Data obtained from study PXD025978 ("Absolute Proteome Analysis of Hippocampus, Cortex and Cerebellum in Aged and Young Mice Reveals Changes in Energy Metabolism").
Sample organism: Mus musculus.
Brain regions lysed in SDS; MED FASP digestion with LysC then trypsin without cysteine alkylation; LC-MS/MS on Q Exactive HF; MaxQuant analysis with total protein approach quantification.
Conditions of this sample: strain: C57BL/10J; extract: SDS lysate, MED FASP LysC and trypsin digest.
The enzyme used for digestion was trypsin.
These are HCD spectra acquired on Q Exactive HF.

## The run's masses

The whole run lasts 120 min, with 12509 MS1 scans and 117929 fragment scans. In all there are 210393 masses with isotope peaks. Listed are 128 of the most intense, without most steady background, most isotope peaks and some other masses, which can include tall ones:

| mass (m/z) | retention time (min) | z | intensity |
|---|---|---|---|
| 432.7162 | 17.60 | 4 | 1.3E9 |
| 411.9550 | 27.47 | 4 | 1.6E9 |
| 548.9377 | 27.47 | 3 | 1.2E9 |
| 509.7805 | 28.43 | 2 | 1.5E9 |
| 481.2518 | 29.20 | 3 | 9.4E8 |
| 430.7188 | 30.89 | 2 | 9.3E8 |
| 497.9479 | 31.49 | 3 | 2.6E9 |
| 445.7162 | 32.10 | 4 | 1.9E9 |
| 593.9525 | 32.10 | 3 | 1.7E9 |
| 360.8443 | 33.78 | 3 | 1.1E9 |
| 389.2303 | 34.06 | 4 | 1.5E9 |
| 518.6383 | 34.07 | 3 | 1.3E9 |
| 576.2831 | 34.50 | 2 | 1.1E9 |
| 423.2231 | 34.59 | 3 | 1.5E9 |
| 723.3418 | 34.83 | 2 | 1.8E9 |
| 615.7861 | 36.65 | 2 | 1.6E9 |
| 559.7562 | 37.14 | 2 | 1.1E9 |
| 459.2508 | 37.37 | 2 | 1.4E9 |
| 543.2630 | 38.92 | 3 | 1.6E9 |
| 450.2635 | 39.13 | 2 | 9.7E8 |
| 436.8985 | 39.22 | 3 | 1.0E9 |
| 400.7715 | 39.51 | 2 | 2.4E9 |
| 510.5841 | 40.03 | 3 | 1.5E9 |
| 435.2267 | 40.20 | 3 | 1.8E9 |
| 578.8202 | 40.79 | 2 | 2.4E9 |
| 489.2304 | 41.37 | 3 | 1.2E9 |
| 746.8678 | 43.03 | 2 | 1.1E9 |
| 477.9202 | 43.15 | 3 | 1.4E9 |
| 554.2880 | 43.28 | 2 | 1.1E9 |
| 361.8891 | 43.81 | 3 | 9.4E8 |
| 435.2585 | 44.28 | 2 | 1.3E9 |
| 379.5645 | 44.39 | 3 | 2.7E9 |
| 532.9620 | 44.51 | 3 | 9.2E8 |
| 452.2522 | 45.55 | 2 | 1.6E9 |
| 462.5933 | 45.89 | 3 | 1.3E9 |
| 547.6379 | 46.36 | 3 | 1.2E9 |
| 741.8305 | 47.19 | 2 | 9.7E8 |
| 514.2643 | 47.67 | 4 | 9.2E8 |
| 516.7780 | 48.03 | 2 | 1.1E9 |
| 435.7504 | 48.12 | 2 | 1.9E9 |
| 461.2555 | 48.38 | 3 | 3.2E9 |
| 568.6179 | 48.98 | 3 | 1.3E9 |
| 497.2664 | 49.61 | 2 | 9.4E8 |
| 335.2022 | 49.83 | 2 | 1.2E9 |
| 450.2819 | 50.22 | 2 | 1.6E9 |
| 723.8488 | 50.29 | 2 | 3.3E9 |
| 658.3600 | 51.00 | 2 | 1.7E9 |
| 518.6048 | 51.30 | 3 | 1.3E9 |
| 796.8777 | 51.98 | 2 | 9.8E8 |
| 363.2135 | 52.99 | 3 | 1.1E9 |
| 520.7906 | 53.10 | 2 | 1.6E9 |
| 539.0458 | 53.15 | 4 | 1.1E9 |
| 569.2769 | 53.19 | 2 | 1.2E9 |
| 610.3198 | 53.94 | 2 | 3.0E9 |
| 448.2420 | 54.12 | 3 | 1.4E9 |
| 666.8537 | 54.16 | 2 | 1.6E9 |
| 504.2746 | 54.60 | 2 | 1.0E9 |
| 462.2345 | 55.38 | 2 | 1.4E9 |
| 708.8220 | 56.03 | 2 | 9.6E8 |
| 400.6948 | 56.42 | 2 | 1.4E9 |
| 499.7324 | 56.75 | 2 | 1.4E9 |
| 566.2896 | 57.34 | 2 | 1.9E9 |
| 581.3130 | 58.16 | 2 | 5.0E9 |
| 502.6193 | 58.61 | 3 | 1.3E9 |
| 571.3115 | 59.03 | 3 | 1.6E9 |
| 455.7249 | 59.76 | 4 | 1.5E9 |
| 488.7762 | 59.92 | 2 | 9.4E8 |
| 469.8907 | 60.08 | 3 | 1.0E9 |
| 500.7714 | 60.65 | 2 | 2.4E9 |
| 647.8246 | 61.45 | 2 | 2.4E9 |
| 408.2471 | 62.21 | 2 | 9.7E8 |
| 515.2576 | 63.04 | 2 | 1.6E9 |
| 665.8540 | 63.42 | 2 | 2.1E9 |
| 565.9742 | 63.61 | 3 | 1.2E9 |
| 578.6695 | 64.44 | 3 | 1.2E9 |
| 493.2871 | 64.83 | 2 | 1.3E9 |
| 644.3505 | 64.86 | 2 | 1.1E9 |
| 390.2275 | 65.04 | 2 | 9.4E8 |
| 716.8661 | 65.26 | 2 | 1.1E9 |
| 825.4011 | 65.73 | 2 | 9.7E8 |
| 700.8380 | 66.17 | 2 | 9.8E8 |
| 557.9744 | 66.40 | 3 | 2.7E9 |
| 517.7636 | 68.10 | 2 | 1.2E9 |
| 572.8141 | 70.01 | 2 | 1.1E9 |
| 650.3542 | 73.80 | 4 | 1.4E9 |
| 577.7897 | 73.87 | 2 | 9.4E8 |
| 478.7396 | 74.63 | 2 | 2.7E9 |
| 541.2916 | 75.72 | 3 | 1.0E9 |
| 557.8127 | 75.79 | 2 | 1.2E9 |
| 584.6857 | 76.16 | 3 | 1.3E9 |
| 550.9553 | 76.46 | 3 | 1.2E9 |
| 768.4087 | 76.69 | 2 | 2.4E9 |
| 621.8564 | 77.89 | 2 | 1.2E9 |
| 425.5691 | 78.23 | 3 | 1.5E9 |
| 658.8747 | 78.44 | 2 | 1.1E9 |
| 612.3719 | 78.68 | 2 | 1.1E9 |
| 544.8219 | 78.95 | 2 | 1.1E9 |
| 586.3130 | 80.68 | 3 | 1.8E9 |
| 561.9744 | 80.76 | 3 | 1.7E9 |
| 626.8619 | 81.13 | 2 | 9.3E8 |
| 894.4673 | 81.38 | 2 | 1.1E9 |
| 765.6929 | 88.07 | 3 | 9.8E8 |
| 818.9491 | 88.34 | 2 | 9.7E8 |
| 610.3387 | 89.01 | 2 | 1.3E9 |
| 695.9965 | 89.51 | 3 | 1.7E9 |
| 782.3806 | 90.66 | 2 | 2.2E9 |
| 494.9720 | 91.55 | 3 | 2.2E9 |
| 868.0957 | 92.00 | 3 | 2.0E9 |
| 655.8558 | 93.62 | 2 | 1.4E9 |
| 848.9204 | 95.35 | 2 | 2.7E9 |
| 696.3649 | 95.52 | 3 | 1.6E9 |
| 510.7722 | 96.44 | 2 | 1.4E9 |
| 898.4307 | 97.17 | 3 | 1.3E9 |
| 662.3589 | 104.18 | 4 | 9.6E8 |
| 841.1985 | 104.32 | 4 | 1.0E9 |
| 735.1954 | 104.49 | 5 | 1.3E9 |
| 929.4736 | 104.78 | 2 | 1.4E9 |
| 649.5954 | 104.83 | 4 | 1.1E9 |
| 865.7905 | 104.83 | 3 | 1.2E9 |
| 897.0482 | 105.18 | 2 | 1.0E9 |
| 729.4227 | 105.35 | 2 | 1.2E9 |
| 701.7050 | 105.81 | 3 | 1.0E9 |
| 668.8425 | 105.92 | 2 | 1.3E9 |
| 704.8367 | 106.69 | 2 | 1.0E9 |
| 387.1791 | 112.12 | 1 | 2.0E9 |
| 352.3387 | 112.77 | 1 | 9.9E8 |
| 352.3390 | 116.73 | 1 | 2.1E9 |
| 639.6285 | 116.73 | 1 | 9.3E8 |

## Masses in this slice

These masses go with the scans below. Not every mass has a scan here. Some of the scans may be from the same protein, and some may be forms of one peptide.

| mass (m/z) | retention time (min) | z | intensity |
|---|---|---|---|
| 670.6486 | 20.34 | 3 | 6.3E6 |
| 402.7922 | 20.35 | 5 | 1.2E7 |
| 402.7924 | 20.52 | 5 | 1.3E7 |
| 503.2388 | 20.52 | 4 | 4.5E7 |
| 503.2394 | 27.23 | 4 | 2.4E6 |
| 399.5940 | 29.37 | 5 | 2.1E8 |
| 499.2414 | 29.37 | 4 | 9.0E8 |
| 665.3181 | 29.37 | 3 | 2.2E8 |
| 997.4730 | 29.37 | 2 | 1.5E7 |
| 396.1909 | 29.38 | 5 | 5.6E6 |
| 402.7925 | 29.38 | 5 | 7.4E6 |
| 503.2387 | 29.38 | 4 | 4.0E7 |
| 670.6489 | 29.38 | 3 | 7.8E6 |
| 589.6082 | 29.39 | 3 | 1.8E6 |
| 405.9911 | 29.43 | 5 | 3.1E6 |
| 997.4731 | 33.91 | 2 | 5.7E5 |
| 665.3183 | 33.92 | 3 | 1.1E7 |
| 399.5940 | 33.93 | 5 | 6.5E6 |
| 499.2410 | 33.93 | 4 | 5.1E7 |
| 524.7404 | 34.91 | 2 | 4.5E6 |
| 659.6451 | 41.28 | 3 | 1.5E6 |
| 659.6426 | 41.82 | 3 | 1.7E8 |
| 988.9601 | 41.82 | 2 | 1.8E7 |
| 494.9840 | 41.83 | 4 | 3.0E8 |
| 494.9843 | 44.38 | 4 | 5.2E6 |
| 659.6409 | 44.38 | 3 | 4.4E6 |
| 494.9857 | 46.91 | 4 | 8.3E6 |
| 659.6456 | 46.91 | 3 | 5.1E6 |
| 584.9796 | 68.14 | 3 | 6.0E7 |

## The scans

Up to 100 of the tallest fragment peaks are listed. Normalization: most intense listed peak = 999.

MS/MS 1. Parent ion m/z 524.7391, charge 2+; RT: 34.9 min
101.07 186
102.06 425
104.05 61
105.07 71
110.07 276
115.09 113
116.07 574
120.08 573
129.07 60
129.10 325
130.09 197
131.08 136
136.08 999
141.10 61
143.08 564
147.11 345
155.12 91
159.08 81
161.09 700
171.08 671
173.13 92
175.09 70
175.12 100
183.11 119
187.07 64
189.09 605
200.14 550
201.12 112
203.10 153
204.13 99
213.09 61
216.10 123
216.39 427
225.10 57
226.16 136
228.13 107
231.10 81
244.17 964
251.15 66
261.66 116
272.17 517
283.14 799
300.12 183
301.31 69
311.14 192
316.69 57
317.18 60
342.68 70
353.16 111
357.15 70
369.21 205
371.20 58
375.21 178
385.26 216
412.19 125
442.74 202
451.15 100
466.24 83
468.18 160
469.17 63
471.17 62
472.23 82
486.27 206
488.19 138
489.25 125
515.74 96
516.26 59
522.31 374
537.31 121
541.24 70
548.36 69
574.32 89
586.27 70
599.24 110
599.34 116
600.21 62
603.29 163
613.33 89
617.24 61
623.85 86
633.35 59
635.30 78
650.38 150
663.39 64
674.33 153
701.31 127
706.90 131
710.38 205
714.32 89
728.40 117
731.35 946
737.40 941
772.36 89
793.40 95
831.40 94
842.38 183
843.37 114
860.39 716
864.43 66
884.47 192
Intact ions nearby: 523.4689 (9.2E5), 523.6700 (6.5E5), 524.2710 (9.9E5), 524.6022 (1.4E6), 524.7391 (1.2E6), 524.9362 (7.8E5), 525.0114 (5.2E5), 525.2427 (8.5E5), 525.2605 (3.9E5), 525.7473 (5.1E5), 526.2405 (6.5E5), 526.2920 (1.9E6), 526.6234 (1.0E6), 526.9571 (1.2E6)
Peptide: STEGANNMPK
Estimated probability: 0.99
From: Excitatory amino acid transporter 2 (Slc1a2, P43006)
What each peak is: 244.17 (y(2)); 731.35 (y(7)); 860.39 (y(8)); 161.09 (a(2)); 171.08 (b(2)-18); 189.09 (b(2)); 102.06 (Imm-E); 147.11 (y(1)); 129.10 (y(1)-18); 130.09 (y(1)-17); 300.12 (b(3)-18); 842.38 (y(8)-18); 375.21 (y(3)); 603.29 (y(5)); 674.33 (y(6)); 226.16 (y(2)-18); 489.25 (y(4)); 843.37 (y(8)-17); 515.74 (precursor-18^2); 472.23 (y(4)-17); 357.15 (internal GANN); 586.27 (y(5)-17); 104.05 (Imm-M)

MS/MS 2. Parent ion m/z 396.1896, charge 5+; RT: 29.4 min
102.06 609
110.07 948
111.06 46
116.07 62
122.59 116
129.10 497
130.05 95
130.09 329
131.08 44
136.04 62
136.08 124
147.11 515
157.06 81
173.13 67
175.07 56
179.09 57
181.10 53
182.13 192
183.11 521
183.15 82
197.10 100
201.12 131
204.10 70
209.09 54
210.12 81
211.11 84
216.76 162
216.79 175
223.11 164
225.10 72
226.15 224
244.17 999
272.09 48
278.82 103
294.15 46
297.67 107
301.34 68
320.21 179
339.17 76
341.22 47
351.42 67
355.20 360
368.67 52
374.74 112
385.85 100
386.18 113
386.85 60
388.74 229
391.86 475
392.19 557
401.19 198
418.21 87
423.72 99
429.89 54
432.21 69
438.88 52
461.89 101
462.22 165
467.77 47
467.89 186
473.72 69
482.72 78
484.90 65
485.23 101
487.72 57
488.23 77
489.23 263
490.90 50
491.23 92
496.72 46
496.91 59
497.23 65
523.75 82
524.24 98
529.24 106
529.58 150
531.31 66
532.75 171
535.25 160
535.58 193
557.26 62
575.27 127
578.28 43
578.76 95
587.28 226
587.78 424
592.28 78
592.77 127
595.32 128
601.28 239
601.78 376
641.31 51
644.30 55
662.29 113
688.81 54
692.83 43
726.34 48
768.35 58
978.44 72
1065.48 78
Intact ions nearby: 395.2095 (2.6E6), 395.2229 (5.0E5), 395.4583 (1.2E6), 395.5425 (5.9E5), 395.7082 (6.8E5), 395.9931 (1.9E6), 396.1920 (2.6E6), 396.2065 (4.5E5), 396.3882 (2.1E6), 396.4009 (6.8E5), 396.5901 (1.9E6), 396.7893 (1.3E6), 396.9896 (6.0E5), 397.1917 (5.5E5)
Peptide: [Gln->pyro-Glu]-QVEVRMHDSHLSSDEPK
Estimated probability: 0.99
From: Excitatory amino acid transporter 2 (Slc1a2, P43006)
What each peak is: 244.17 (y(2)); 110.07 (Imm-H); 102.06 (Imm-E); 183.11 (a(2)); 147.11 (y(1)); 129.10 (y(1)-18); 601.78 (b(10)^2); 355.20 (y(3)-18); 130.09 (y(1)-17); 226.15 (y(2)-18); 535.58 (b(14)^3); 595.32 (b(5)); 592.77 (b(10)-18^2); 575.27 (y(5)); 122.59 (y(2)^2); 662.29 (y(6)); 524.24 (b(9)-18^2); 491.23 (y(9)-18^2); 211.11 (b(2)); 1065.48 (b(9)); 488.23 (y(4)); 978.44 (b(8)); 432.21 (b(7)^2); 497.23 (b(13)^3); 557.26 (y(5)-18); 644.30 (y(6)-18); 692.83 (b(12)-18^2)

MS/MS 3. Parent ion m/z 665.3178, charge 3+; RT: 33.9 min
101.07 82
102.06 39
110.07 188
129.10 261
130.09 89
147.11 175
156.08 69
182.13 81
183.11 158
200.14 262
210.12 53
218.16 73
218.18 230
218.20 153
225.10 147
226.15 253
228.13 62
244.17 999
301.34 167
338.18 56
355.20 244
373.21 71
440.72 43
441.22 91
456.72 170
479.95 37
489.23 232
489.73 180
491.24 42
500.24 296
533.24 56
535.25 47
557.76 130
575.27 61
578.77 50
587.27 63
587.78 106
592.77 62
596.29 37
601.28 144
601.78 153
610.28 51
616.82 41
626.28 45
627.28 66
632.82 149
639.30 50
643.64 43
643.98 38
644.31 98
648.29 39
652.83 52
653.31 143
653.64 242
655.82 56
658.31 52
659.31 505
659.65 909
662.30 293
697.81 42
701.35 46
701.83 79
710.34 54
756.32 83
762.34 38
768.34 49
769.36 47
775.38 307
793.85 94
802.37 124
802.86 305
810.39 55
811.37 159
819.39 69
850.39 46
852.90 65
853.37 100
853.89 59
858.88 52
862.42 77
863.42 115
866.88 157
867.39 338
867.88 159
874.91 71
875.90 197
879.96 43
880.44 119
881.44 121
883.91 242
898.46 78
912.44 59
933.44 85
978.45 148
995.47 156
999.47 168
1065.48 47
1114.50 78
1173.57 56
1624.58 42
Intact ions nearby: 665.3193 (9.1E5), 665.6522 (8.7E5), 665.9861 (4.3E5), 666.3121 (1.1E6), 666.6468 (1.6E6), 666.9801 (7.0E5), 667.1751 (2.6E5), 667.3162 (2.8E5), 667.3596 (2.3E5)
Relative to scan 2, this peptide measures about 17.02 Da heavier. Recurring here: that scan's y(1), y(2), y(5) and y(6). Moved by the same mass, divided by the ion's charge: scan 2's b(2) to 228.13, b(7)^2 to 440.72, b(8) to 995.47, b(10)^2 to 610.28.
Peptide: QVEVRMHDSHLSSDEPK
Estimated probability: 0.99
From: Excitatory amino acid transporter 2 (Slc1a2, P43006)
What each peak is: 244.17 (y(2)); 659.65 (precursor-17^3); 659.31 (precursor-18^3); 867.39 (b(15)-17^2); 775.38 (y(7)); 802.86 (b(14)-17^2); 500.24 (y(9)^2); 662.30 (y(6)); 200.14 (a(2)); 129.10 (y(1)-18); 226.15 (y(2)-18); 355.20 (y(3)-18); 883.91 (y(15)^2); 489.23 (b(8)-18^2); 875.90 (b(15)^2); 110.07 (Imm-H); 489.73 (b(8)-17^2); 147.11 (y(1)); 456.72 (y(8)^2); 999.47 (y(9)); 811.37 (b(14)^2); 866.88 (b(15)-18^2); 995.47 (b(8)); 601.78 (b(10)-17^2); 978.45 (b(8)-17); 225.10 (internal SH); 601.28 (b(10)-18^2); 557.76 (y(10)^2); 802.37 (b(14)-18^2); 881.44 (b(7) M+1); 880.44 (b(7)); 863.42 (b(7)-17); 130.09 (y(1)-17); 933.44 (y(16)^2); 101.07 (a(1)); 701.83 (b(12)-17^2); 1114.50 (y(10)); 862.42 (b(7)-18); 874.91 (y(15)-18^2); 373.21 (y(3)); 819.39 (y(14)^2); 228.13 (b(2)); 575.27 (y(5)); 912.44 (y(8)); 533.24 (b(9)-17^2); 338.18 (internal SHL); 810.39 (y(14)-18^2); 710.34 (b(12)^2); 210.12 (b(2)-18); 658.31 (b(11)-17^2); 610.28 (b(10)^2); 1065.48 (b(9)-17); 701.35 (b(12)-18^2); 626.28 (y(11)^2); 440.72 (b(7)^2); 491.24 (y(9)-18^2); 102.06 (Imm-E)

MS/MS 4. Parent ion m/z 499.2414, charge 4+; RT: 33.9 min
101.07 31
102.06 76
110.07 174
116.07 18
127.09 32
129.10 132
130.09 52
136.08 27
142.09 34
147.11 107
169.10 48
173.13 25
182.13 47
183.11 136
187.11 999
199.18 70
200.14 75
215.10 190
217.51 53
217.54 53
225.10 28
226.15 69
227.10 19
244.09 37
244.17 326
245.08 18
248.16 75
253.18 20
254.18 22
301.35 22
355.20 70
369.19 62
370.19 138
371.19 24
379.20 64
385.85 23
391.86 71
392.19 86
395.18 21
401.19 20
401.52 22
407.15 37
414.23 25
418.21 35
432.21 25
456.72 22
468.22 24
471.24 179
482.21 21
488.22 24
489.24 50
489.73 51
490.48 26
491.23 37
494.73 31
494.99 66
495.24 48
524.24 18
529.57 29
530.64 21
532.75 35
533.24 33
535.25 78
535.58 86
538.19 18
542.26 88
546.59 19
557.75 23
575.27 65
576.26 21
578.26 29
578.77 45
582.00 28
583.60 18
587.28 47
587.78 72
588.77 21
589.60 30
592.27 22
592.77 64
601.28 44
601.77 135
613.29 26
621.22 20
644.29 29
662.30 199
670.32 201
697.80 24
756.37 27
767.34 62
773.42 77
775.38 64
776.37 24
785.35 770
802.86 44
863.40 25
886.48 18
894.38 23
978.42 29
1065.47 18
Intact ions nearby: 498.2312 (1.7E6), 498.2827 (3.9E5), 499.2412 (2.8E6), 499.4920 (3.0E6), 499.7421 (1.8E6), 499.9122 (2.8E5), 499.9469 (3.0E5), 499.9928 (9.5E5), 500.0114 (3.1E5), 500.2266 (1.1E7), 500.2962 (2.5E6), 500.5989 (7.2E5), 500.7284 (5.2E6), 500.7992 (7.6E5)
The same neutral mass as scan 3, in a different charge state and at about the same time. Recurring here: scan 3's y(1), y(2), y(5), y(6), y(7), y(8)^2 and y(10)^2.
Peptide: QVEVRMHDSHLSSDEPK
Estimated probability: 0.99
From: Excitatory amino acid transporter 2 (Slc1a2, P43006)
What each peak is: 187.11 (y(3)^2); 244.17 (y(2)); 662.30 (y(6)); 110.07 (Imm-H); 601.77 (b(10)-17^2); 129.10 (y(1)-18); 147.11 (y(1)); 102.06 (Imm-E); 200.14 (a(2)); 355.20 (y(3)-18); 226.15 (y(2)-18); 494.99 (precursor-17^4); 575.27 (y(5)); 775.38 (y(7)); 130.09 (y(1)-17); 489.73 (b(8)-17^2); 489.24 (b(8)-18^2); 495.24 (precursor-17^4 M+1); 601.28 (b(10)-18^2); 802.86 (b(14)-17^2); 491.23 (y(9)-18^2); 532.75 (b(9)-18^2); 533.24 (b(9)-17^2); 101.07 (a(1)); 494.73 (precursor-18^4); 589.60 (y(15)^3); 644.29 (y(6)-18); 225.10 (internal SH); 432.21 (b(7)-17^2); 557.75 (y(10)^2); 456.72 (y(8)^2); 546.59 (y(14)^3); 227.10 (internal EP); 1065.47 (b(9)-17); 245.08 (internal DE)
Probably mixed in: DVDGAYMTK (2+), giving 215.10 (b(2)); 248.16 (y(2)); 379.20 (y(3)); 542.26 (y(4)); 670.32 (y(6)); 785.35 (y(7))

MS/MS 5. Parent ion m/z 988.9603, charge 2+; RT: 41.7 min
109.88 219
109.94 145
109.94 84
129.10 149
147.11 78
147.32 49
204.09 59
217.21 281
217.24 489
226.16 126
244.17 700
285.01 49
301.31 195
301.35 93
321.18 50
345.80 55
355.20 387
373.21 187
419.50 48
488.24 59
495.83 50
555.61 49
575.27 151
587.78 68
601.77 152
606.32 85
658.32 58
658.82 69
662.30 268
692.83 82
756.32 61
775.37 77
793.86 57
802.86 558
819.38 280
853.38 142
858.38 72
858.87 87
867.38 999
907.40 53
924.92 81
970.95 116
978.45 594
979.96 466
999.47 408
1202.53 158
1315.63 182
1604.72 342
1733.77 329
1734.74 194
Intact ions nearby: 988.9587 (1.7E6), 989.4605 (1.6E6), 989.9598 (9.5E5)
Same neutral mass as scan 2, in a different charge state, but 12 min later. The peaks in common include that scan's b(8), b(10)^2, y(1), y(2), y(4), y(5) and y(6).
Peptide: [Gln->pyro-Glu]-QVEVRMHDSHLSSDEPK
Estimated probability: 0.99
From: Excitatory amino acid transporter 2 (Slc1a2, P43006)
What each peak is: 867.38 (b(15)^2); 244.17 (y(2)); 978.45 (b(8)); 802.86 (b(14)^2); 979.96 (precursor-18^2); 999.47 (y(9)); 355.20 (y(3)-18); 1604.72 (b(14)); 1733.77 (b(15)); 819.38 (y(14)^2); 662.30 (y(6)); 373.21 (y(3)); 1315.63 (b(11)); 1202.53 (b(10)); 601.77 (b(10)^2); 575.27 (y(5)); 129.10 (y(1)-18); 226.16 (y(2)-18); 858.87 (b(15)-17^2); 692.83 (b(12)-18^2); 924.92 (y(16)-17^2); 147.11 (y(1)); 775.37 (y(7)); 858.38 (b(15)-18^2); 658.82 (b(11)^2 M+1); 488.24 (y(4)); 658.32 (b(11)^2); 793.86 (b(14)-18^2); 907.40 (b(16)-17^2)

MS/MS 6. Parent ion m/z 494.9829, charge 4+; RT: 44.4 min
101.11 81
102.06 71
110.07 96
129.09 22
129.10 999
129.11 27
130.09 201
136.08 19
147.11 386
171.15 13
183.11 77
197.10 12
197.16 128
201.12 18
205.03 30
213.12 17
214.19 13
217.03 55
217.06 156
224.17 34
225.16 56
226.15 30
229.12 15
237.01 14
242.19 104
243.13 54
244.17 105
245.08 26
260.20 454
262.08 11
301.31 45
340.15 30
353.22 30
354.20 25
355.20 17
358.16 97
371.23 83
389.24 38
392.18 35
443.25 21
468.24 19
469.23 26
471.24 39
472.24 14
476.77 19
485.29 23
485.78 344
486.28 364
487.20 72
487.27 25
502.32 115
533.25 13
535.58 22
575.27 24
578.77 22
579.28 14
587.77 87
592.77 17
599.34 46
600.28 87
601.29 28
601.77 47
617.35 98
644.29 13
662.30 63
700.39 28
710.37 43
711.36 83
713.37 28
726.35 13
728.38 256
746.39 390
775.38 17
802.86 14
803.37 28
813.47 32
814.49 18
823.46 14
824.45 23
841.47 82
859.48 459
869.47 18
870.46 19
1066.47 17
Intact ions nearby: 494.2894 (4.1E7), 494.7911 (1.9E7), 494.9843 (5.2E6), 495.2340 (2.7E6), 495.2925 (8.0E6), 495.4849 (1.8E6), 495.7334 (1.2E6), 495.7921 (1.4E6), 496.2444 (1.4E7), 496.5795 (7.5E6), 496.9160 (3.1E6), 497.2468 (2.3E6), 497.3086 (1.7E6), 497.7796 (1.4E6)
Same neutral mass as scan 5, at another charge, but 3 min later. Shared peaks include that scan's b(10)^2, b(14)^2, y(1), y(2), y(5), y(6) and y(7).
Peptide: [Gln->pyro-Glu]-QVEVRMHDSHLSSDEPK
Estimated probability: 0.99
From: Excitatory amino acid transporter 2 (Slc1a2, P43006)
What each peak is: 129.10 (y(1)-18); 147.11 (y(1)); 130.09 (y(1)-17); 244.17 (y(2)); 110.07 (Imm-H); 101.11 (Imm-K); 183.11 (a(2)); 102.06 (Imm-E); 662.30 (y(6)); 601.77 (b(10)^2); 340.15 (b(3)); 226.15 (y(2)-18); 129.11 (Imm-R); 575.27 (y(5)); 535.58 (b(14)^3); 775.38 (y(7)); 355.20 (y(3)-18); 592.77 (b(10)-18^2); 802.86 (b(14)^2); 644.29 (y(6)-18); 726.35 (b(6)); 533.25 (b(9)^2)
Probably mixed in: KLEDLELK (2+), giving 242.19 (b(2)); 260.20 (y(2)); 371.23 (b(3)); 389.24 (y(3)); 502.32 (y(4)); 599.34 (b(5)); 617.35 (y(5)); 728.38 (b(6)); 746.39 (y(6)); 841.47 (b(7)); 859.48 (y(7))

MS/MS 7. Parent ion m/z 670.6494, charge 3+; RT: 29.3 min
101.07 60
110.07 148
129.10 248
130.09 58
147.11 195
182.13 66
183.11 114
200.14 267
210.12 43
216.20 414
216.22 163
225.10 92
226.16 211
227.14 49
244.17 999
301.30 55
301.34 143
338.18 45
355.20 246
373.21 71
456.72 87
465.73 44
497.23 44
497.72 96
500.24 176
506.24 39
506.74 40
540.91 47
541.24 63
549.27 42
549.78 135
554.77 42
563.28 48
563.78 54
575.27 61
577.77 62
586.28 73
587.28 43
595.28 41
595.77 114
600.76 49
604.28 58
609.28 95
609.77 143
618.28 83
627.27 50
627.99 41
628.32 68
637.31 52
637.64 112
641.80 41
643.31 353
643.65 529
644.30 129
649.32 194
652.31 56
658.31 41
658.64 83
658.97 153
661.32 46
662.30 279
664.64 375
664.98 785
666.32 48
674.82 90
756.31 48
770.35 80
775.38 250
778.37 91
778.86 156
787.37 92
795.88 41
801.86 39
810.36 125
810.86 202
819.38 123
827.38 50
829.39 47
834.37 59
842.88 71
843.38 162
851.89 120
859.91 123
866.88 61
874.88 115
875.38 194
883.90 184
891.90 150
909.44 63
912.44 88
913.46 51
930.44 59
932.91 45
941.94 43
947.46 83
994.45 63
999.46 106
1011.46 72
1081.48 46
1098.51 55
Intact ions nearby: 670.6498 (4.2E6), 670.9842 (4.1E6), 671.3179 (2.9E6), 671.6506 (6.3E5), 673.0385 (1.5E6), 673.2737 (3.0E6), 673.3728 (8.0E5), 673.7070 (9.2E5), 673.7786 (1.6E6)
Compared with scan 4, this peptide measures about 15.99 Da heavier. The peaks in common include that scan's y(1), y(2), y(5), y(6), y(7) and y(8)^2.
Peptide: QVEVRM[Oxidation]HDSHLSSDEPK
Estimated probability: 0.99
From: Excitatory amino acid transporter 2 (Slc1a2, P43006)
What each peak is: 244.17 (y(2)); 664.98 (precursor-17^3); 664.64 (precursor-18^3); 662.30 (y(6)); 200.14 (a(2)); 775.38 (y(7)); 129.10 (y(1)-18); 355.20 (y(3)-18); 226.16 (y(2)-18); 810.86 (b(14)-17^2); 147.11 (y(1)); 875.38 (b(15)-17^2); 649.32 (precursor-64^3); 883.90 (b(15)^2); 500.24 (y(9)^2); 891.90 (y(15)^2); 110.07 (Imm-H); 609.77 (b(10)-17^2); 810.36 (b(14)-18^2); 859.91 (y(15)-64^2); 819.38 (b(14)^2); 874.88 (b(15)-18^2); 999.46 (y(9)); 497.72 (b(8)-17^2); 609.28 (b(10)-18^2); 225.10 (internal SH); 674.82 (b(11)^2); 912.44 (y(8)); 456.72 (y(8)^2); 947.46 (b(8)-64); 618.28 (b(10)^2); 1011.46 (b(8)); 373.21 (y(3)); 541.24 (b(9)-17^2); 994.45 (b(8)-17); 575.27 (y(5)); 101.07 (a(1)); 130.09 (y(1)-17); 1098.51 (b(9)); 827.38 (y(14)^2); 227.14 (y(2)-17); 1081.48 (b(9)-17); 338.18 (internal SHL); 497.23 (b(8)-18^2); 210.12 (b(2)-18); 506.74 (b(8)^2 M+1); 506.24 (b(8)^2)

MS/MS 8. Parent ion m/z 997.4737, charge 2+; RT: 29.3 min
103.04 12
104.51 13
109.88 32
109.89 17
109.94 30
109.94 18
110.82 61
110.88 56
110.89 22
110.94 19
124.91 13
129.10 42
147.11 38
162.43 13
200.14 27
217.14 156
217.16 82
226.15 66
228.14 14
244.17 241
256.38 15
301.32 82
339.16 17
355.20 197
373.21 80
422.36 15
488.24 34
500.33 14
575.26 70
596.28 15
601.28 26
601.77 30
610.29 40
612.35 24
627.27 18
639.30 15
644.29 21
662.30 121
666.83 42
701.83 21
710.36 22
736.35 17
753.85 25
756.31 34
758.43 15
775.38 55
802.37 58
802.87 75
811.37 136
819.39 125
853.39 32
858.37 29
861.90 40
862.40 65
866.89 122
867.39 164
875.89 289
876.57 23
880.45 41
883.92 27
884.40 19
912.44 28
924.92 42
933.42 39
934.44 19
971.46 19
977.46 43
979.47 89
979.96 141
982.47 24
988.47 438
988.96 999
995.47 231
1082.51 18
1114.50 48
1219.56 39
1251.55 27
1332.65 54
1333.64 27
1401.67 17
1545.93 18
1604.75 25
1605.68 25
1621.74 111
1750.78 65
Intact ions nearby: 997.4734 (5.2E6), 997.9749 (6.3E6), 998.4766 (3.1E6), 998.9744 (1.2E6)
The same neutral mass as scan 3, at another charge, but 5 min earlier. Shared peaks include scan 3's y(3), y(5), y(6), y(7), y(8), y(10), y(14)^2 and y(15)^2.
Peptide: QVEVRMHDSHLSSDEPK
Estimated probability: 0.99
From: Excitatory amino acid transporter 2 (Slc1a2, P43006)
What each peak is: 988.96 (precursor-17^2); 988.47 (precursor-18^2); 875.89 (b(15)^2); 244.17 (y(2)); 995.47 (b(8)); 355.20 (y(3)-18); 867.39 (b(15)-17^2); 811.37 (b(14)^2); 819.39 (y(14)^2); 866.89 (b(15)-18^2); 662.30 (y(6)); 1621.74 (b(14)); 373.21 (y(3)); 802.87 (b(14)-17^2); 575.26 (y(5)); 226.15 (y(2)-18); 1750.78 (b(15)); 802.37 (b(14)-18^2); 775.38 (y(7)); 1332.65 (b(11)); 1114.50 (y(10)); 977.46 (b(8)-18); 924.92 (y(16)-17^2); 666.83 (b(11)^2); 129.10 (y(1)-18); 880.45 (b(7)); 610.29 (b(10)^2); 1219.56 (b(10)); 147.11 (y(1)); 488.24 (y(4)); 601.77 (b(10)-17^2); 912.44 (y(8)); 883.92 (y(15)^2); 1251.55 (y(11)); 200.14 (a(2)); 601.28 (b(10)-18^2); 753.85 (b(13)^2); 612.35 (b(5)); 710.36 (b(12)^2); 644.29 (y(6)-18); 701.83 (b(12)-17^2); 1082.51 (b(9)); 1401.67 (b(12)-18); 339.16 (b(3)-18); 228.14 (b(2))

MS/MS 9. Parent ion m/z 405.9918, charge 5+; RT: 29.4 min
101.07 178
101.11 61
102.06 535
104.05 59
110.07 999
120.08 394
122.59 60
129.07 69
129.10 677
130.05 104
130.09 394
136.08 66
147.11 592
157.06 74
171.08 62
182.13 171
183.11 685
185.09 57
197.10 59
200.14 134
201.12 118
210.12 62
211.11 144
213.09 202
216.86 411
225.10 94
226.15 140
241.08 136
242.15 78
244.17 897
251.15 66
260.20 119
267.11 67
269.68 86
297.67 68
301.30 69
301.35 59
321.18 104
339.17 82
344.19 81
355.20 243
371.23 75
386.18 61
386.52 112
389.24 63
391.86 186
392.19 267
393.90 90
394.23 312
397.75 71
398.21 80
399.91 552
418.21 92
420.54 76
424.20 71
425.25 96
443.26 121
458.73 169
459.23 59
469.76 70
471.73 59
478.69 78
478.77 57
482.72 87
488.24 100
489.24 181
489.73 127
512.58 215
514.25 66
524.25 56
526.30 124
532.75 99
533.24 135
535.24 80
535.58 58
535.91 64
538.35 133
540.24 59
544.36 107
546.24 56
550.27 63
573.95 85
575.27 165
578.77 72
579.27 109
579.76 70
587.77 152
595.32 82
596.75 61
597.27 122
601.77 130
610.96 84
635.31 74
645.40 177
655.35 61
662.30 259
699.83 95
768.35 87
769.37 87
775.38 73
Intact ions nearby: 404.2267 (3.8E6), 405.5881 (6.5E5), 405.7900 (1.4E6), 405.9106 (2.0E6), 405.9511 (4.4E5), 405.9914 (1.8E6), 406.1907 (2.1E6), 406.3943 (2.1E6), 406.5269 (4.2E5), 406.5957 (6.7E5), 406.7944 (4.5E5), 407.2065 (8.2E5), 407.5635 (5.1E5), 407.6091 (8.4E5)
Peptide: QVEVRM[Dioxidation]HDSHLSSDEPK
Estimated probability: 0.35
From: Excitatory amino acid transporter 2 (Slc1a2, P43006), if the peptide is right
What each peak is: 110.07 (Imm-H); 244.17 (y(2)); 129.10 (y(1)-18); 147.11 (y(1)); 102.06 (Imm-E); 130.09 (y(1)-17); 662.30 (y(6)); 355.20 (y(3)-18); 101.07 (a(1)); 575.27 (y(5)); 211.11 (b(2)-17); 226.15 (y(2)-18); 200.14 (a(2)); 488.24 (y(4)); 339.17 (b(3)-18); 595.32 (b(5)-17); 775.38 (b(6)); 297.67 (b(5)-18^2); 210.12 (b(2)-18); 101.11 (Imm-K); 122.59 (y(2)^2); 104.05 (Imm-M)

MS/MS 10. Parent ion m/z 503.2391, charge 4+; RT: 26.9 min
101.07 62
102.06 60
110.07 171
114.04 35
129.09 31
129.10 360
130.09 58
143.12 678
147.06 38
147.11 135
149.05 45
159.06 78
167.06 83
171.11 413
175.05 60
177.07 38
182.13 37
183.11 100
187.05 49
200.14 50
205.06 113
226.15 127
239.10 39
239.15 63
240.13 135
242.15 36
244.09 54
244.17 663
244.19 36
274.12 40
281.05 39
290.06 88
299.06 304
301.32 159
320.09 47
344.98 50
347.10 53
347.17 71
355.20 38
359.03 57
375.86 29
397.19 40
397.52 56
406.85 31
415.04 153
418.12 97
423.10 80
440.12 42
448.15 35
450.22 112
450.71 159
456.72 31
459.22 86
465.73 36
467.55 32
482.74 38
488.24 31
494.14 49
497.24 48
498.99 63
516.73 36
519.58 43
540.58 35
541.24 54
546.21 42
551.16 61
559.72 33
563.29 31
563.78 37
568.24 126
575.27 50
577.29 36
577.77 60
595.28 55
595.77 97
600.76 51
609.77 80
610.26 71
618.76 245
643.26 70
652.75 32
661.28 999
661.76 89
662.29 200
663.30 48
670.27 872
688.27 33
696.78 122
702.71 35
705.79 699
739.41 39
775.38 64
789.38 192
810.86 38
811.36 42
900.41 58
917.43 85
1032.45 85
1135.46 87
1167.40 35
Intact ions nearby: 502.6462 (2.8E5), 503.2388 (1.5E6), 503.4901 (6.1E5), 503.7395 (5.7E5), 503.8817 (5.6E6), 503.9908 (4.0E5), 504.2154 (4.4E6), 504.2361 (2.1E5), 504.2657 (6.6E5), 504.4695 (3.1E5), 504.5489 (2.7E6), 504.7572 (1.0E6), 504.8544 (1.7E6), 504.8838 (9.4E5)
The same neutral mass as scan 7, in a different charge state, but 2 min earlier. The peaks in common include scan 7's y(1), y(2), y(5), y(6), y(7) and y(8)^2.
Peptide: QVEVRM[Oxidation]HDSHLSSDEPK
Estimated probability: 0.90
From: Excitatory amino acid transporter 2 (Slc1a2, P43006)
What each peak is: 244.17 (y(2)); 129.10 (y(1)-18); 662.29 (y(6)); 110.07 (Imm-H); 147.11 (y(1)); 226.15 (y(2)-18); 450.22 (b(11)^3); 609.77 (b(10)-17^2); 775.38 (y(7)); 498.99 (precursor-17^4); 101.07 (a(1)); 102.06 (Imm-E); 130.09 (y(1)-17); 541.24 (b(9)-17^2); 200.14 (a(2)); 575.27 (y(5)); 497.24 (b(8)-18^2); 811.36 (b(14)-17^2 M+1); 355.20 (y(3)-18); 810.86 (b(14)-17^2); 456.72 (y(8)^2); 488.24 (y(4))
Probably mixed in: VACTCDQKPCNCPK (3+), giving 171.11 (b(2)); 274.12 (b(3)); 347.17 (y(3)); 661.28 (y(6)); 789.38 (y(7)); 917.43 (y(8)); 1032.45 (y(9)); 1135.46 (y(10))

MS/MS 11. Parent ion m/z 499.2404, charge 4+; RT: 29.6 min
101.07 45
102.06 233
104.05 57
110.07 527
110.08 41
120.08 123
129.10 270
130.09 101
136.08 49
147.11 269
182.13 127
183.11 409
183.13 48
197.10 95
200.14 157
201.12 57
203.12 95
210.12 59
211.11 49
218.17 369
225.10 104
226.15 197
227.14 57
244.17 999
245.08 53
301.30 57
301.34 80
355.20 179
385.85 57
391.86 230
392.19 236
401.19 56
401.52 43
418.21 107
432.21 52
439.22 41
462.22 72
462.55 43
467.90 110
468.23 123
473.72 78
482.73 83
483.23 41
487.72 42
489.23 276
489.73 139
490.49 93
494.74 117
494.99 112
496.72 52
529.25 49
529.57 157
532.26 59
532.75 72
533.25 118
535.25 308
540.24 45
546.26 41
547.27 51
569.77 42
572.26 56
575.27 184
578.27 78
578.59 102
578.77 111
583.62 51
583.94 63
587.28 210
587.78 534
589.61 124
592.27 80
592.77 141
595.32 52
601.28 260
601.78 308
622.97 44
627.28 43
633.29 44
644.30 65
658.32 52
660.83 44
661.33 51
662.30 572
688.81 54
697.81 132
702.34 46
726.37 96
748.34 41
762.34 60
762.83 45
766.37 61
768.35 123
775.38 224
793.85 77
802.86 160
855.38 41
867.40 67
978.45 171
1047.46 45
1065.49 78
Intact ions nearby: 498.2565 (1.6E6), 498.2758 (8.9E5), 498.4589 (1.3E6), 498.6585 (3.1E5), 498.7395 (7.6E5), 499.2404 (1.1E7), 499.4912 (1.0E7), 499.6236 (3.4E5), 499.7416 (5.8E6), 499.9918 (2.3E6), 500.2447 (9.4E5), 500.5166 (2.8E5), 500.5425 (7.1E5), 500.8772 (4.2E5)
Same neutral mass as scan 8, at another charge and at about the same time. The peaks in common include that scan's y(1), y(2), y(5), y(6) and y(7).
Peptide: QVEVRMHDSHLSSDEPK
Estimated probability: 0.90
From: Excitatory amino acid transporter 2 (Slc1a2, P43006)
What each peak is: 244.17 (y(2)); 662.30 (y(6)); 110.07 (Imm-H); 183.11 (internal LS-18); 601.78 (b(10)-17^2); 489.23 (b(8)-18^2); 129.10 (y(1)-18); 147.11 (y(1)); 601.28 (b(10)-18^2); 102.06 (Imm-E); 775.38 (y(7)); 226.15 (y(2)-18); 575.27 (y(5)); 355.20 (y(3)-18); 978.45 (b(8)-17); 802.86 (b(14)-17^2); 200.14 (a(2)); 489.73 (b(8)-17^2); 589.61 (y(15)^3); 494.74 (precursor-18^4); 494.99 (precursor-18^4 M+1); 225.10 (internal SH); 130.09 (y(1)-17); 197.10 (internal SH-28); 1065.49 (b(9)-17); 532.75 (b(9)-18^2); 210.12 (b(2)-18); 227.14 (y(2)-17); 201.12 (internal LS); 104.05 (Imm-M); 245.08 (internal DE); 658.32 (b(11)-17^2); 432.21 (b(7)-17^2); 595.32 (b(5)-17); 211.11 (b(2)-17); 101.07 (a(1)); 439.22 (b(4)-17)

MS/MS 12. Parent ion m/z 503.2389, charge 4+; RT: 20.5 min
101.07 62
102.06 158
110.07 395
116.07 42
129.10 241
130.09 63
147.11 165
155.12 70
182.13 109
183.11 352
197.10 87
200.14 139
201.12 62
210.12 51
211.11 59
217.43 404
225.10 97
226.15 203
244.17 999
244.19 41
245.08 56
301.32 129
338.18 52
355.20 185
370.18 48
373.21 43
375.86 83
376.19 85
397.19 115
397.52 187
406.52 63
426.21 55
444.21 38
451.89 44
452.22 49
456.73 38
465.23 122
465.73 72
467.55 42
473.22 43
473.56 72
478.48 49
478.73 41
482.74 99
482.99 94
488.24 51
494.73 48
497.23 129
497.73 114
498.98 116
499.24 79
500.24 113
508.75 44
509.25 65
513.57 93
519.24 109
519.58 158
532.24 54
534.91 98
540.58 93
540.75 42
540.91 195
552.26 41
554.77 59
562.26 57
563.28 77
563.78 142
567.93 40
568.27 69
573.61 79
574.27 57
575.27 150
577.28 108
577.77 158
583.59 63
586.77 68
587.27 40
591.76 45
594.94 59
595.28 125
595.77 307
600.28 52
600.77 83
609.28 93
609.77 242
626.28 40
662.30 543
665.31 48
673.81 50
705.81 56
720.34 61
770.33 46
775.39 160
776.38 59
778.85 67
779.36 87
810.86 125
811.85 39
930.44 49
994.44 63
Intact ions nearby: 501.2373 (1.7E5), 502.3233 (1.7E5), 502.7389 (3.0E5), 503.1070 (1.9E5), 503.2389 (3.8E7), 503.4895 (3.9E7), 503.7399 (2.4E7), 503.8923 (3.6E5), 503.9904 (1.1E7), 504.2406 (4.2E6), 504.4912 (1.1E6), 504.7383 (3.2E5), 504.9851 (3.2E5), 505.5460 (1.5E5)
Same neutral mass as scan 7, at another charge, but 9 min earlier. Recurring here: that scan's y(1), y(2), y(3), y(5), y(6), y(7), y(8)^2 and y(9)^2.
Peptide: QVEVRM[Oxidation]HDSHLSSDEPK
Estimated probability: 0.99
From: Excitatory amino acid transporter 2 (Slc1a2, P43006)
What each peak is: 244.17 (y(2)); 662.30 (y(6)); 110.07 (Imm-H); 609.77 (b(10)-17^2); 129.10 (y(1)-18); 226.15 (y(2)-18); 355.20 (y(3)-18); 147.11 (y(1)); 775.39 (y(7)); 102.06 (Imm-E); 575.27 (y(5)); 200.14 (a(2)); 497.23 (b(8)-18^2); 595.28 (y(15)^3 M+1); 810.86 (b(14)-17^2); 498.98 (precursor-17^4); 497.73 (b(8)-17^2); 500.24 (y(9)^2); 609.28 (b(10)-18^2); 499.24 (precursor-17^4 M+1); 130.09 (y(1)-17); 994.44 (b(8)-17); 101.07 (a(1)); 594.94 (y(15)^3); 211.11 (b(2)-17); 338.18 (internal SHL); 488.24 (y(4)); 210.12 (b(2)-18); 373.21 (y(3)); 540.75 (b(9)-18^2); 626.28 (y(11)^2); 456.73 (y(8)^2)

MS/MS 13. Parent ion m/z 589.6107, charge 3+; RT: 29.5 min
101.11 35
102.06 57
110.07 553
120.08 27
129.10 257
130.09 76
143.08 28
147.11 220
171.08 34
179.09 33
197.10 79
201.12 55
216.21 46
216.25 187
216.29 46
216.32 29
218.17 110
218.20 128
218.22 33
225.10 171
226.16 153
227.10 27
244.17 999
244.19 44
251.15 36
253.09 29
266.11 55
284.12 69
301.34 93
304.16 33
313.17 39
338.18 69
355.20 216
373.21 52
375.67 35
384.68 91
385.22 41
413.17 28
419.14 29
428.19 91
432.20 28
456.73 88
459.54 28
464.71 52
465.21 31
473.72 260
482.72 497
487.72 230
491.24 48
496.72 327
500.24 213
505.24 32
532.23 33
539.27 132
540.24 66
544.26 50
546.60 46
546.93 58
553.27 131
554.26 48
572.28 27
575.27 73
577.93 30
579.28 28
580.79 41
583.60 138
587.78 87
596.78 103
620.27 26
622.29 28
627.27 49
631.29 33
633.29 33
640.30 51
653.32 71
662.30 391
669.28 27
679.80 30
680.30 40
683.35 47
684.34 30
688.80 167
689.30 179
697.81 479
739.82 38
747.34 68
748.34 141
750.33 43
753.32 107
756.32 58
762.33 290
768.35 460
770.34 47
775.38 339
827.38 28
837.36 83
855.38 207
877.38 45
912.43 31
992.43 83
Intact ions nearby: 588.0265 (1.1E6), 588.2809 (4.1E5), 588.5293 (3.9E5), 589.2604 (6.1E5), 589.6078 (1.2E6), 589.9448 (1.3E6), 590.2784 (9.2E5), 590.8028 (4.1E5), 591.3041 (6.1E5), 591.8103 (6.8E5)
Relative to scan 3, the neutral mass is about 227.12 Da lighter. The peaks in common include scan 3's y(2), y(3), y(5), y(6), y(7), y(8), y(8)^2 and y(9)^2. Shifted by that mass, divided by the ion's charge: scan 3's b(7) to 653.32 (b(5) here), b(8) to 768.35 (b(6) here), b(10)^2 to 496.72 (b(8)^2 here), b(12)^2 to 596.78 (b(10)^2 here), b(14)^2 to 697.81 (b(12)^2 here).
Peptide: EVRMHDSHLSSDEPK
Estimated probability: 0.99
From: Excitatory amino acid transporter 2 (Slc1a2, P43006)
What each peak is: 244.17 (y(2)); 110.07 (Imm-H); 697.81 (b(12)^2); 768.35 (b(6)); 662.30 (y(6)); 775.38 (y(7)); 496.72 (b(8)^2); 762.33 (b(13)^2); 129.10 (y(1)-18); 487.72 (b(8)-18^2); 147.11 (y(1)); 355.20 (y(3)-18); 500.24 (y(9)^2); 855.38 (b(7)); 689.30 (b(12)-17^2); 225.10 (internal SH); 688.80 (b(12)-18^2); 226.16 (y(2)-18); 583.60 (precursor-18^3); 553.27 (b(9)^2); 753.32 (b(13)-18^2); 596.78 (b(10)^2); 428.19 (b(7)^2); 384.68 (b(6)^2); 456.73 (y(8)^2); 587.78 (b(10)-18^2); 837.36 (b(7)-18); 992.43 (b(8)); 197.10 (internal SH-28); 130.09 (y(1)-17); 575.27 (y(5)); 653.32 (b(5)); 338.18 (internal SHL); 546.93 (y(14)^3 M+1); 102.06 (a(1)); 201.12 (a(2)); 373.21 (y(3)); 640.30 (b(11)^2); 544.26 (b(9)-18^2); 491.24 (y(9)-18^2); 546.60 (y(14)^3); 750.33 (b(6)-18); 385.22 (b(3)); 251.15 (internal HL); 375.67 (b(6)-18^2); 101.11 (Imm-K); 631.29 (b(11)-18^2); 912.43 (y(8)); 419.14 (internal SSDE); 253.09 (internal HD); 827.38 (a(7)); 227.10 (internal EP)

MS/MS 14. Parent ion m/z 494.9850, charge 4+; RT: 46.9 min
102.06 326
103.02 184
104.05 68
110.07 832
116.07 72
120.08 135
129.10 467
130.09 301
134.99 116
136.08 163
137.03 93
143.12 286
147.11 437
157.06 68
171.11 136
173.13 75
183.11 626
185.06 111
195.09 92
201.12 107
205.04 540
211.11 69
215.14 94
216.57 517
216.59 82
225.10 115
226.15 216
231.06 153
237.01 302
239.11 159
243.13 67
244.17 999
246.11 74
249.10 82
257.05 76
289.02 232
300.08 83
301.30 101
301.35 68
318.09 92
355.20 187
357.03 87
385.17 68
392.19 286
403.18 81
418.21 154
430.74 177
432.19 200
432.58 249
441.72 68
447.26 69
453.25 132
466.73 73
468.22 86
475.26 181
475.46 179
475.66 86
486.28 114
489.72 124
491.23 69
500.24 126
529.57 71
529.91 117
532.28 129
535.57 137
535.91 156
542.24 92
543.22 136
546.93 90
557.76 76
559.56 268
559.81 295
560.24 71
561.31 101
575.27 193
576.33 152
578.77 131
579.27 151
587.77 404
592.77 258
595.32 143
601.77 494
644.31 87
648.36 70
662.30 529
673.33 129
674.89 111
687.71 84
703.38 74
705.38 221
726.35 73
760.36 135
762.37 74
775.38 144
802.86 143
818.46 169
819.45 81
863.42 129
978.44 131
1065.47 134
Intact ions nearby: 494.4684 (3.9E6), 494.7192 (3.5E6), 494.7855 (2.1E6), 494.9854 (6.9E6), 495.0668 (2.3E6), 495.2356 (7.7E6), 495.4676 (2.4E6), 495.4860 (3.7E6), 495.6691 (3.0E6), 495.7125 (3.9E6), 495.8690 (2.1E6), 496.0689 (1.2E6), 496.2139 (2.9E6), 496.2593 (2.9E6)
The same neutral mass as scan 2, at another charge, but 18 min later. Recurring here: scan 2's b(8), b(9), b(10)^2, b(14)^3, y(1), y(2), y(5) and y(6).
Peptide: [Gln->pyro-Glu]-QVEVRMHDSHLSSDEPK
Estimated probability: 0.99
From: Excitatory amino acid transporter 2 (Slc1a2, P43006)
What each peak is: 244.17 (y(2)); 110.07 (Imm-H); 183.11 (a(2)); 662.30 (y(6)); 601.77 (b(10)^2); 129.10 (y(1)-18); 147.11 (y(1)); 102.06 (Imm-E); 130.09 (y(1)-17); 592.77 (b(10)-18^2); 226.15 (y(2)-18); 575.27 (y(5)); 355.20 (y(3)-18); 535.91 (b(14)^3 M+1); 775.38 (y(7)); 802.86 (b(14)^2); 595.32 (b(5)); 535.57 (b(14)^3); 1065.47 (b(9)); 978.44 (b(8)); 863.42 (b(7)); 500.24 (y(9)^2); 489.72 (b(8)^2); 468.22 (b(12)^3); 403.18 (internal LSSD); 557.76 (y(10)^2); 726.35 (b(6)); 491.23 (y(9)-18^2); 211.11 (b(2)); 104.05 (Imm-M)

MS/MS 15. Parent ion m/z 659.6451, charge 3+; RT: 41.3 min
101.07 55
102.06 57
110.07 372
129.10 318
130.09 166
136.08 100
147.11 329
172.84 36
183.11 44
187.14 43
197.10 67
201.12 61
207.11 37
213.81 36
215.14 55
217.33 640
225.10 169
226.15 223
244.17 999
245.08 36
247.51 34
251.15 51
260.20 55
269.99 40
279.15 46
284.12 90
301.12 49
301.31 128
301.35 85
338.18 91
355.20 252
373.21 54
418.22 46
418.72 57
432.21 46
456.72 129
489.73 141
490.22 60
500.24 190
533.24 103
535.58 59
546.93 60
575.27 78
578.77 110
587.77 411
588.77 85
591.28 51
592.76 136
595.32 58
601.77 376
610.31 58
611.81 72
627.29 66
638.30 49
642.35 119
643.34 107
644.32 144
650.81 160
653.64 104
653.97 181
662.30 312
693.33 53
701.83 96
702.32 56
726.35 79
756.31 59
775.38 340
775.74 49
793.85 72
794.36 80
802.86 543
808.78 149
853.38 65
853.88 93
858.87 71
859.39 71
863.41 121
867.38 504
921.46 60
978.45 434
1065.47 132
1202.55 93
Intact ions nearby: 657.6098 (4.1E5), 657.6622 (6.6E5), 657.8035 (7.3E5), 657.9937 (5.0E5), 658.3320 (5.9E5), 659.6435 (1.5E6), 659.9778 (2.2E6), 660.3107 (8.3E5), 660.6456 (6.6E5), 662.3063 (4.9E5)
Same neutral mass as scan 2, in a different charge state, but 12 min later. Recurring here: that scan's b(7)^2, b(8), b(9), b(10)^2, y(1), y(2), y(5) and y(6).
Peptide: [Gln->pyro-Glu]-QVEVRMHDSHLSSDEPK
Estimated probability: 0.99
From: Excitatory amino acid transporter 2 (Slc1a2, P43006)
What each peak is: 244.17 (y(2)); 802.86 (b(14)^2); 867.38 (b(15)^2); 978.45 (b(8)); 601.77 (b(10)^2); 110.07 (Imm-H); 775.38 (y(7)); 147.11 (y(1)); 129.10 (y(1)-18); 662.30 (y(6)); 355.20 (y(3)-18); 226.15 (y(2)-18); 500.24 (y(9)^2); 653.97 (precursor-17^3); 225.10 (internal SH); 130.09 (y(1)-17); 489.73 (b(8)^2); 592.76 (b(10)-18^2); 1065.47 (b(9)); 456.72 (y(8)^2); 863.41 (b(7)); 653.64 (precursor-18^3); 533.24 (b(9)^2); 701.83 (b(12)^2); 1202.55 (b(10)); 338.18 (internal SHL); 794.36 (b(14)-17^2); 726.35 (b(6)); 575.27 (y(5)); 793.85 (b(14)-18^2); 858.87 (b(15)-17^2); 197.10 (internal SH-28); 201.12 (internal LS); 595.32 (b(5)); 102.06 (Imm-E); 101.07 (Imm-Q); 373.21 (y(3)); 693.33 (b(12)-17^2); 251.15 (internal HL); 432.21 (b(7)^2); 183.11 (a(2)); 245.08 (internal DE)

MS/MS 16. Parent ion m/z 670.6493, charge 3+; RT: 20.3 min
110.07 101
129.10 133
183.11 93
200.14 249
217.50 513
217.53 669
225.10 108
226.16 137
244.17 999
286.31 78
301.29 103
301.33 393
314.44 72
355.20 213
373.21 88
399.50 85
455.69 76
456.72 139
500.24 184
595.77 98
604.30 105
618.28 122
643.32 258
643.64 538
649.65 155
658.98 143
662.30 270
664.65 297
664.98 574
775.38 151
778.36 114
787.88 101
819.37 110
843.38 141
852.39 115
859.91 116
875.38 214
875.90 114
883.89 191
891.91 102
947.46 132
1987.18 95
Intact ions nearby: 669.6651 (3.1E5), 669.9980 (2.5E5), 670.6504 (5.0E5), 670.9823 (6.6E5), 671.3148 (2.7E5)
The same precursor as scan 7, but 9 min earlier. Recurring here: scan 7's b(15)^2, y(2), y(3), y(6), y(7), y(8)^2, y(9)^2 and y(15)^2.
Peptide: QVEVRM[Oxidation]HDSHLSSDEPK
Estimated probability: 0.90
From: Excitatory amino acid transporter 2 (Slc1a2, P43006)
What each peak is: 244.17 (y(2)); 664.98 (precursor-17^3); 664.65 (precursor-18^3); 662.30 (y(6)); 200.14 (a(2)); 875.38 (b(15)-17^2); 355.20 (y(3)-18); 883.89 (b(15)^2); 500.24 (y(9)^2); 775.38 (y(7)); 456.72 (y(8)^2); 226.16 (y(2)-18); 129.10 (y(1)-18); 618.28 (b(10)^2); 859.91 (y(15)-64^2); 819.37 (b(14)^2); 225.10 (internal SH); 891.91 (y(15)^2); 110.07 (Imm-H); 373.21 (y(3))

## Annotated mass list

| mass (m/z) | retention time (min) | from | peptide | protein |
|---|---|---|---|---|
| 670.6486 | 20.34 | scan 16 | QVEVRM[Oxidation]HDSHLSSDEPK | Slc1a2 |
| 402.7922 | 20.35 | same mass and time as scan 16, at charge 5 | QVEVRM[Oxidation]HDSHLSSDEPK | Slc1a2 |
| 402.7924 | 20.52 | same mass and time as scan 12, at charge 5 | QVEVRM[Oxidation]HDSHLSSDEPK | Slc1a2 |
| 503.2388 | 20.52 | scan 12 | QVEVRM[Oxidation]HDSHLSSDEPK | Slc1a2 |
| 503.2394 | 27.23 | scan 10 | QVEVRM[Oxidation]HDSHLSSDEPK | Slc1a2 |
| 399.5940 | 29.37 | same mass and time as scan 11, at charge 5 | QVEVRMHDSHLSSDEPK | Slc1a2 |
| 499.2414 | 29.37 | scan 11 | QVEVRMHDSHLSSDEPK | Slc1a2 |
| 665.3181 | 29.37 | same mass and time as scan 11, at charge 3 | QVEVRMHDSHLSSDEPK | Slc1a2 |
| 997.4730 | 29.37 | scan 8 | QVEVRMHDSHLSSDEPK | Slc1a2 |
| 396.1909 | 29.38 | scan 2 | [Gln->pyro-Glu]-QVEVRMHDSHLSSDEPK | Slc1a2 |
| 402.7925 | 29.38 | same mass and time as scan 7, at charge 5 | QVEVRM[Oxidation]HDSHLSSDEPK | Slc1a2 |
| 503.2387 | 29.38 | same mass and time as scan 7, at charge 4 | QVEVRM[Oxidation]HDSHLSSDEPK | Slc1a2 |
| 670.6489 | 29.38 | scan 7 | QVEVRM[Oxidation]HDSHLSSDEPK | Slc1a2 |
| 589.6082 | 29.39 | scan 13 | EVRMHDSHLSSDEPK | Slc1a2 |
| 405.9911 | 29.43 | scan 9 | QVEVRM[Dioxidation]HDSHLSSDEPK (only a guess) | Slc1a2, if the peptide is right |
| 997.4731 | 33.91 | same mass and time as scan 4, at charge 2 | QVEVRMHDSHLSSDEPK | Slc1a2 |
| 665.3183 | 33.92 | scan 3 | QVEVRMHDSHLSSDEPK | Slc1a2 |
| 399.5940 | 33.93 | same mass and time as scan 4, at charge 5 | QVEVRMHDSHLSSDEPK | Slc1a2 |
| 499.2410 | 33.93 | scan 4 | QVEVRMHDSHLSSDEPK | Slc1a2 |
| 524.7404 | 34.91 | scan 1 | STEGANNMPK | Slc1a2 |
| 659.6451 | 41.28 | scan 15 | [Gln->pyro-Glu]-QVEVRMHDSHLSSDEPK | Slc1a2 |
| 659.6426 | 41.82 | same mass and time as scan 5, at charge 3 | [Gln->pyro-Glu]-QVEVRMHDSHLSSDEPK | Slc1a2 |
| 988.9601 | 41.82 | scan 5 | [Gln->pyro-Glu]-QVEVRMHDSHLSSDEPK | Slc1a2 |
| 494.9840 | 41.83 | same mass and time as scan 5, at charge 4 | [Gln->pyro-Glu]-QVEVRMHDSHLSSDEPK | Slc1a2 |
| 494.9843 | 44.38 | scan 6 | [Gln->pyro-Glu]-QVEVRMHDSHLSSDEPK | Slc1a2 |
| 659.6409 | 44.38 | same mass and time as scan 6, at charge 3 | [Gln->pyro-Glu]-QVEVRMHDSHLSSDEPK | Slc1a2 |
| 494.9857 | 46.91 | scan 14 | [Gln->pyro-Glu]-QVEVRMHDSHLSSDEPK | Slc1a2 |
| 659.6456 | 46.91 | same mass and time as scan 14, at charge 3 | [Gln->pyro-Glu]-QVEVRMHDSHLSSDEPK | Slc1a2 |
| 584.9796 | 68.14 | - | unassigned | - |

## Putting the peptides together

- Scans 1, 2, 3, 4, 5, 6, 7, 8, 10, 11, 12, 13, 14, 15 and 16: 3 peptides of Excitatory amino acid transporter 2 (Slc1a2, P43006). These scans cover residues 3-29 of its 572 residues. Scan 9 may belong here too.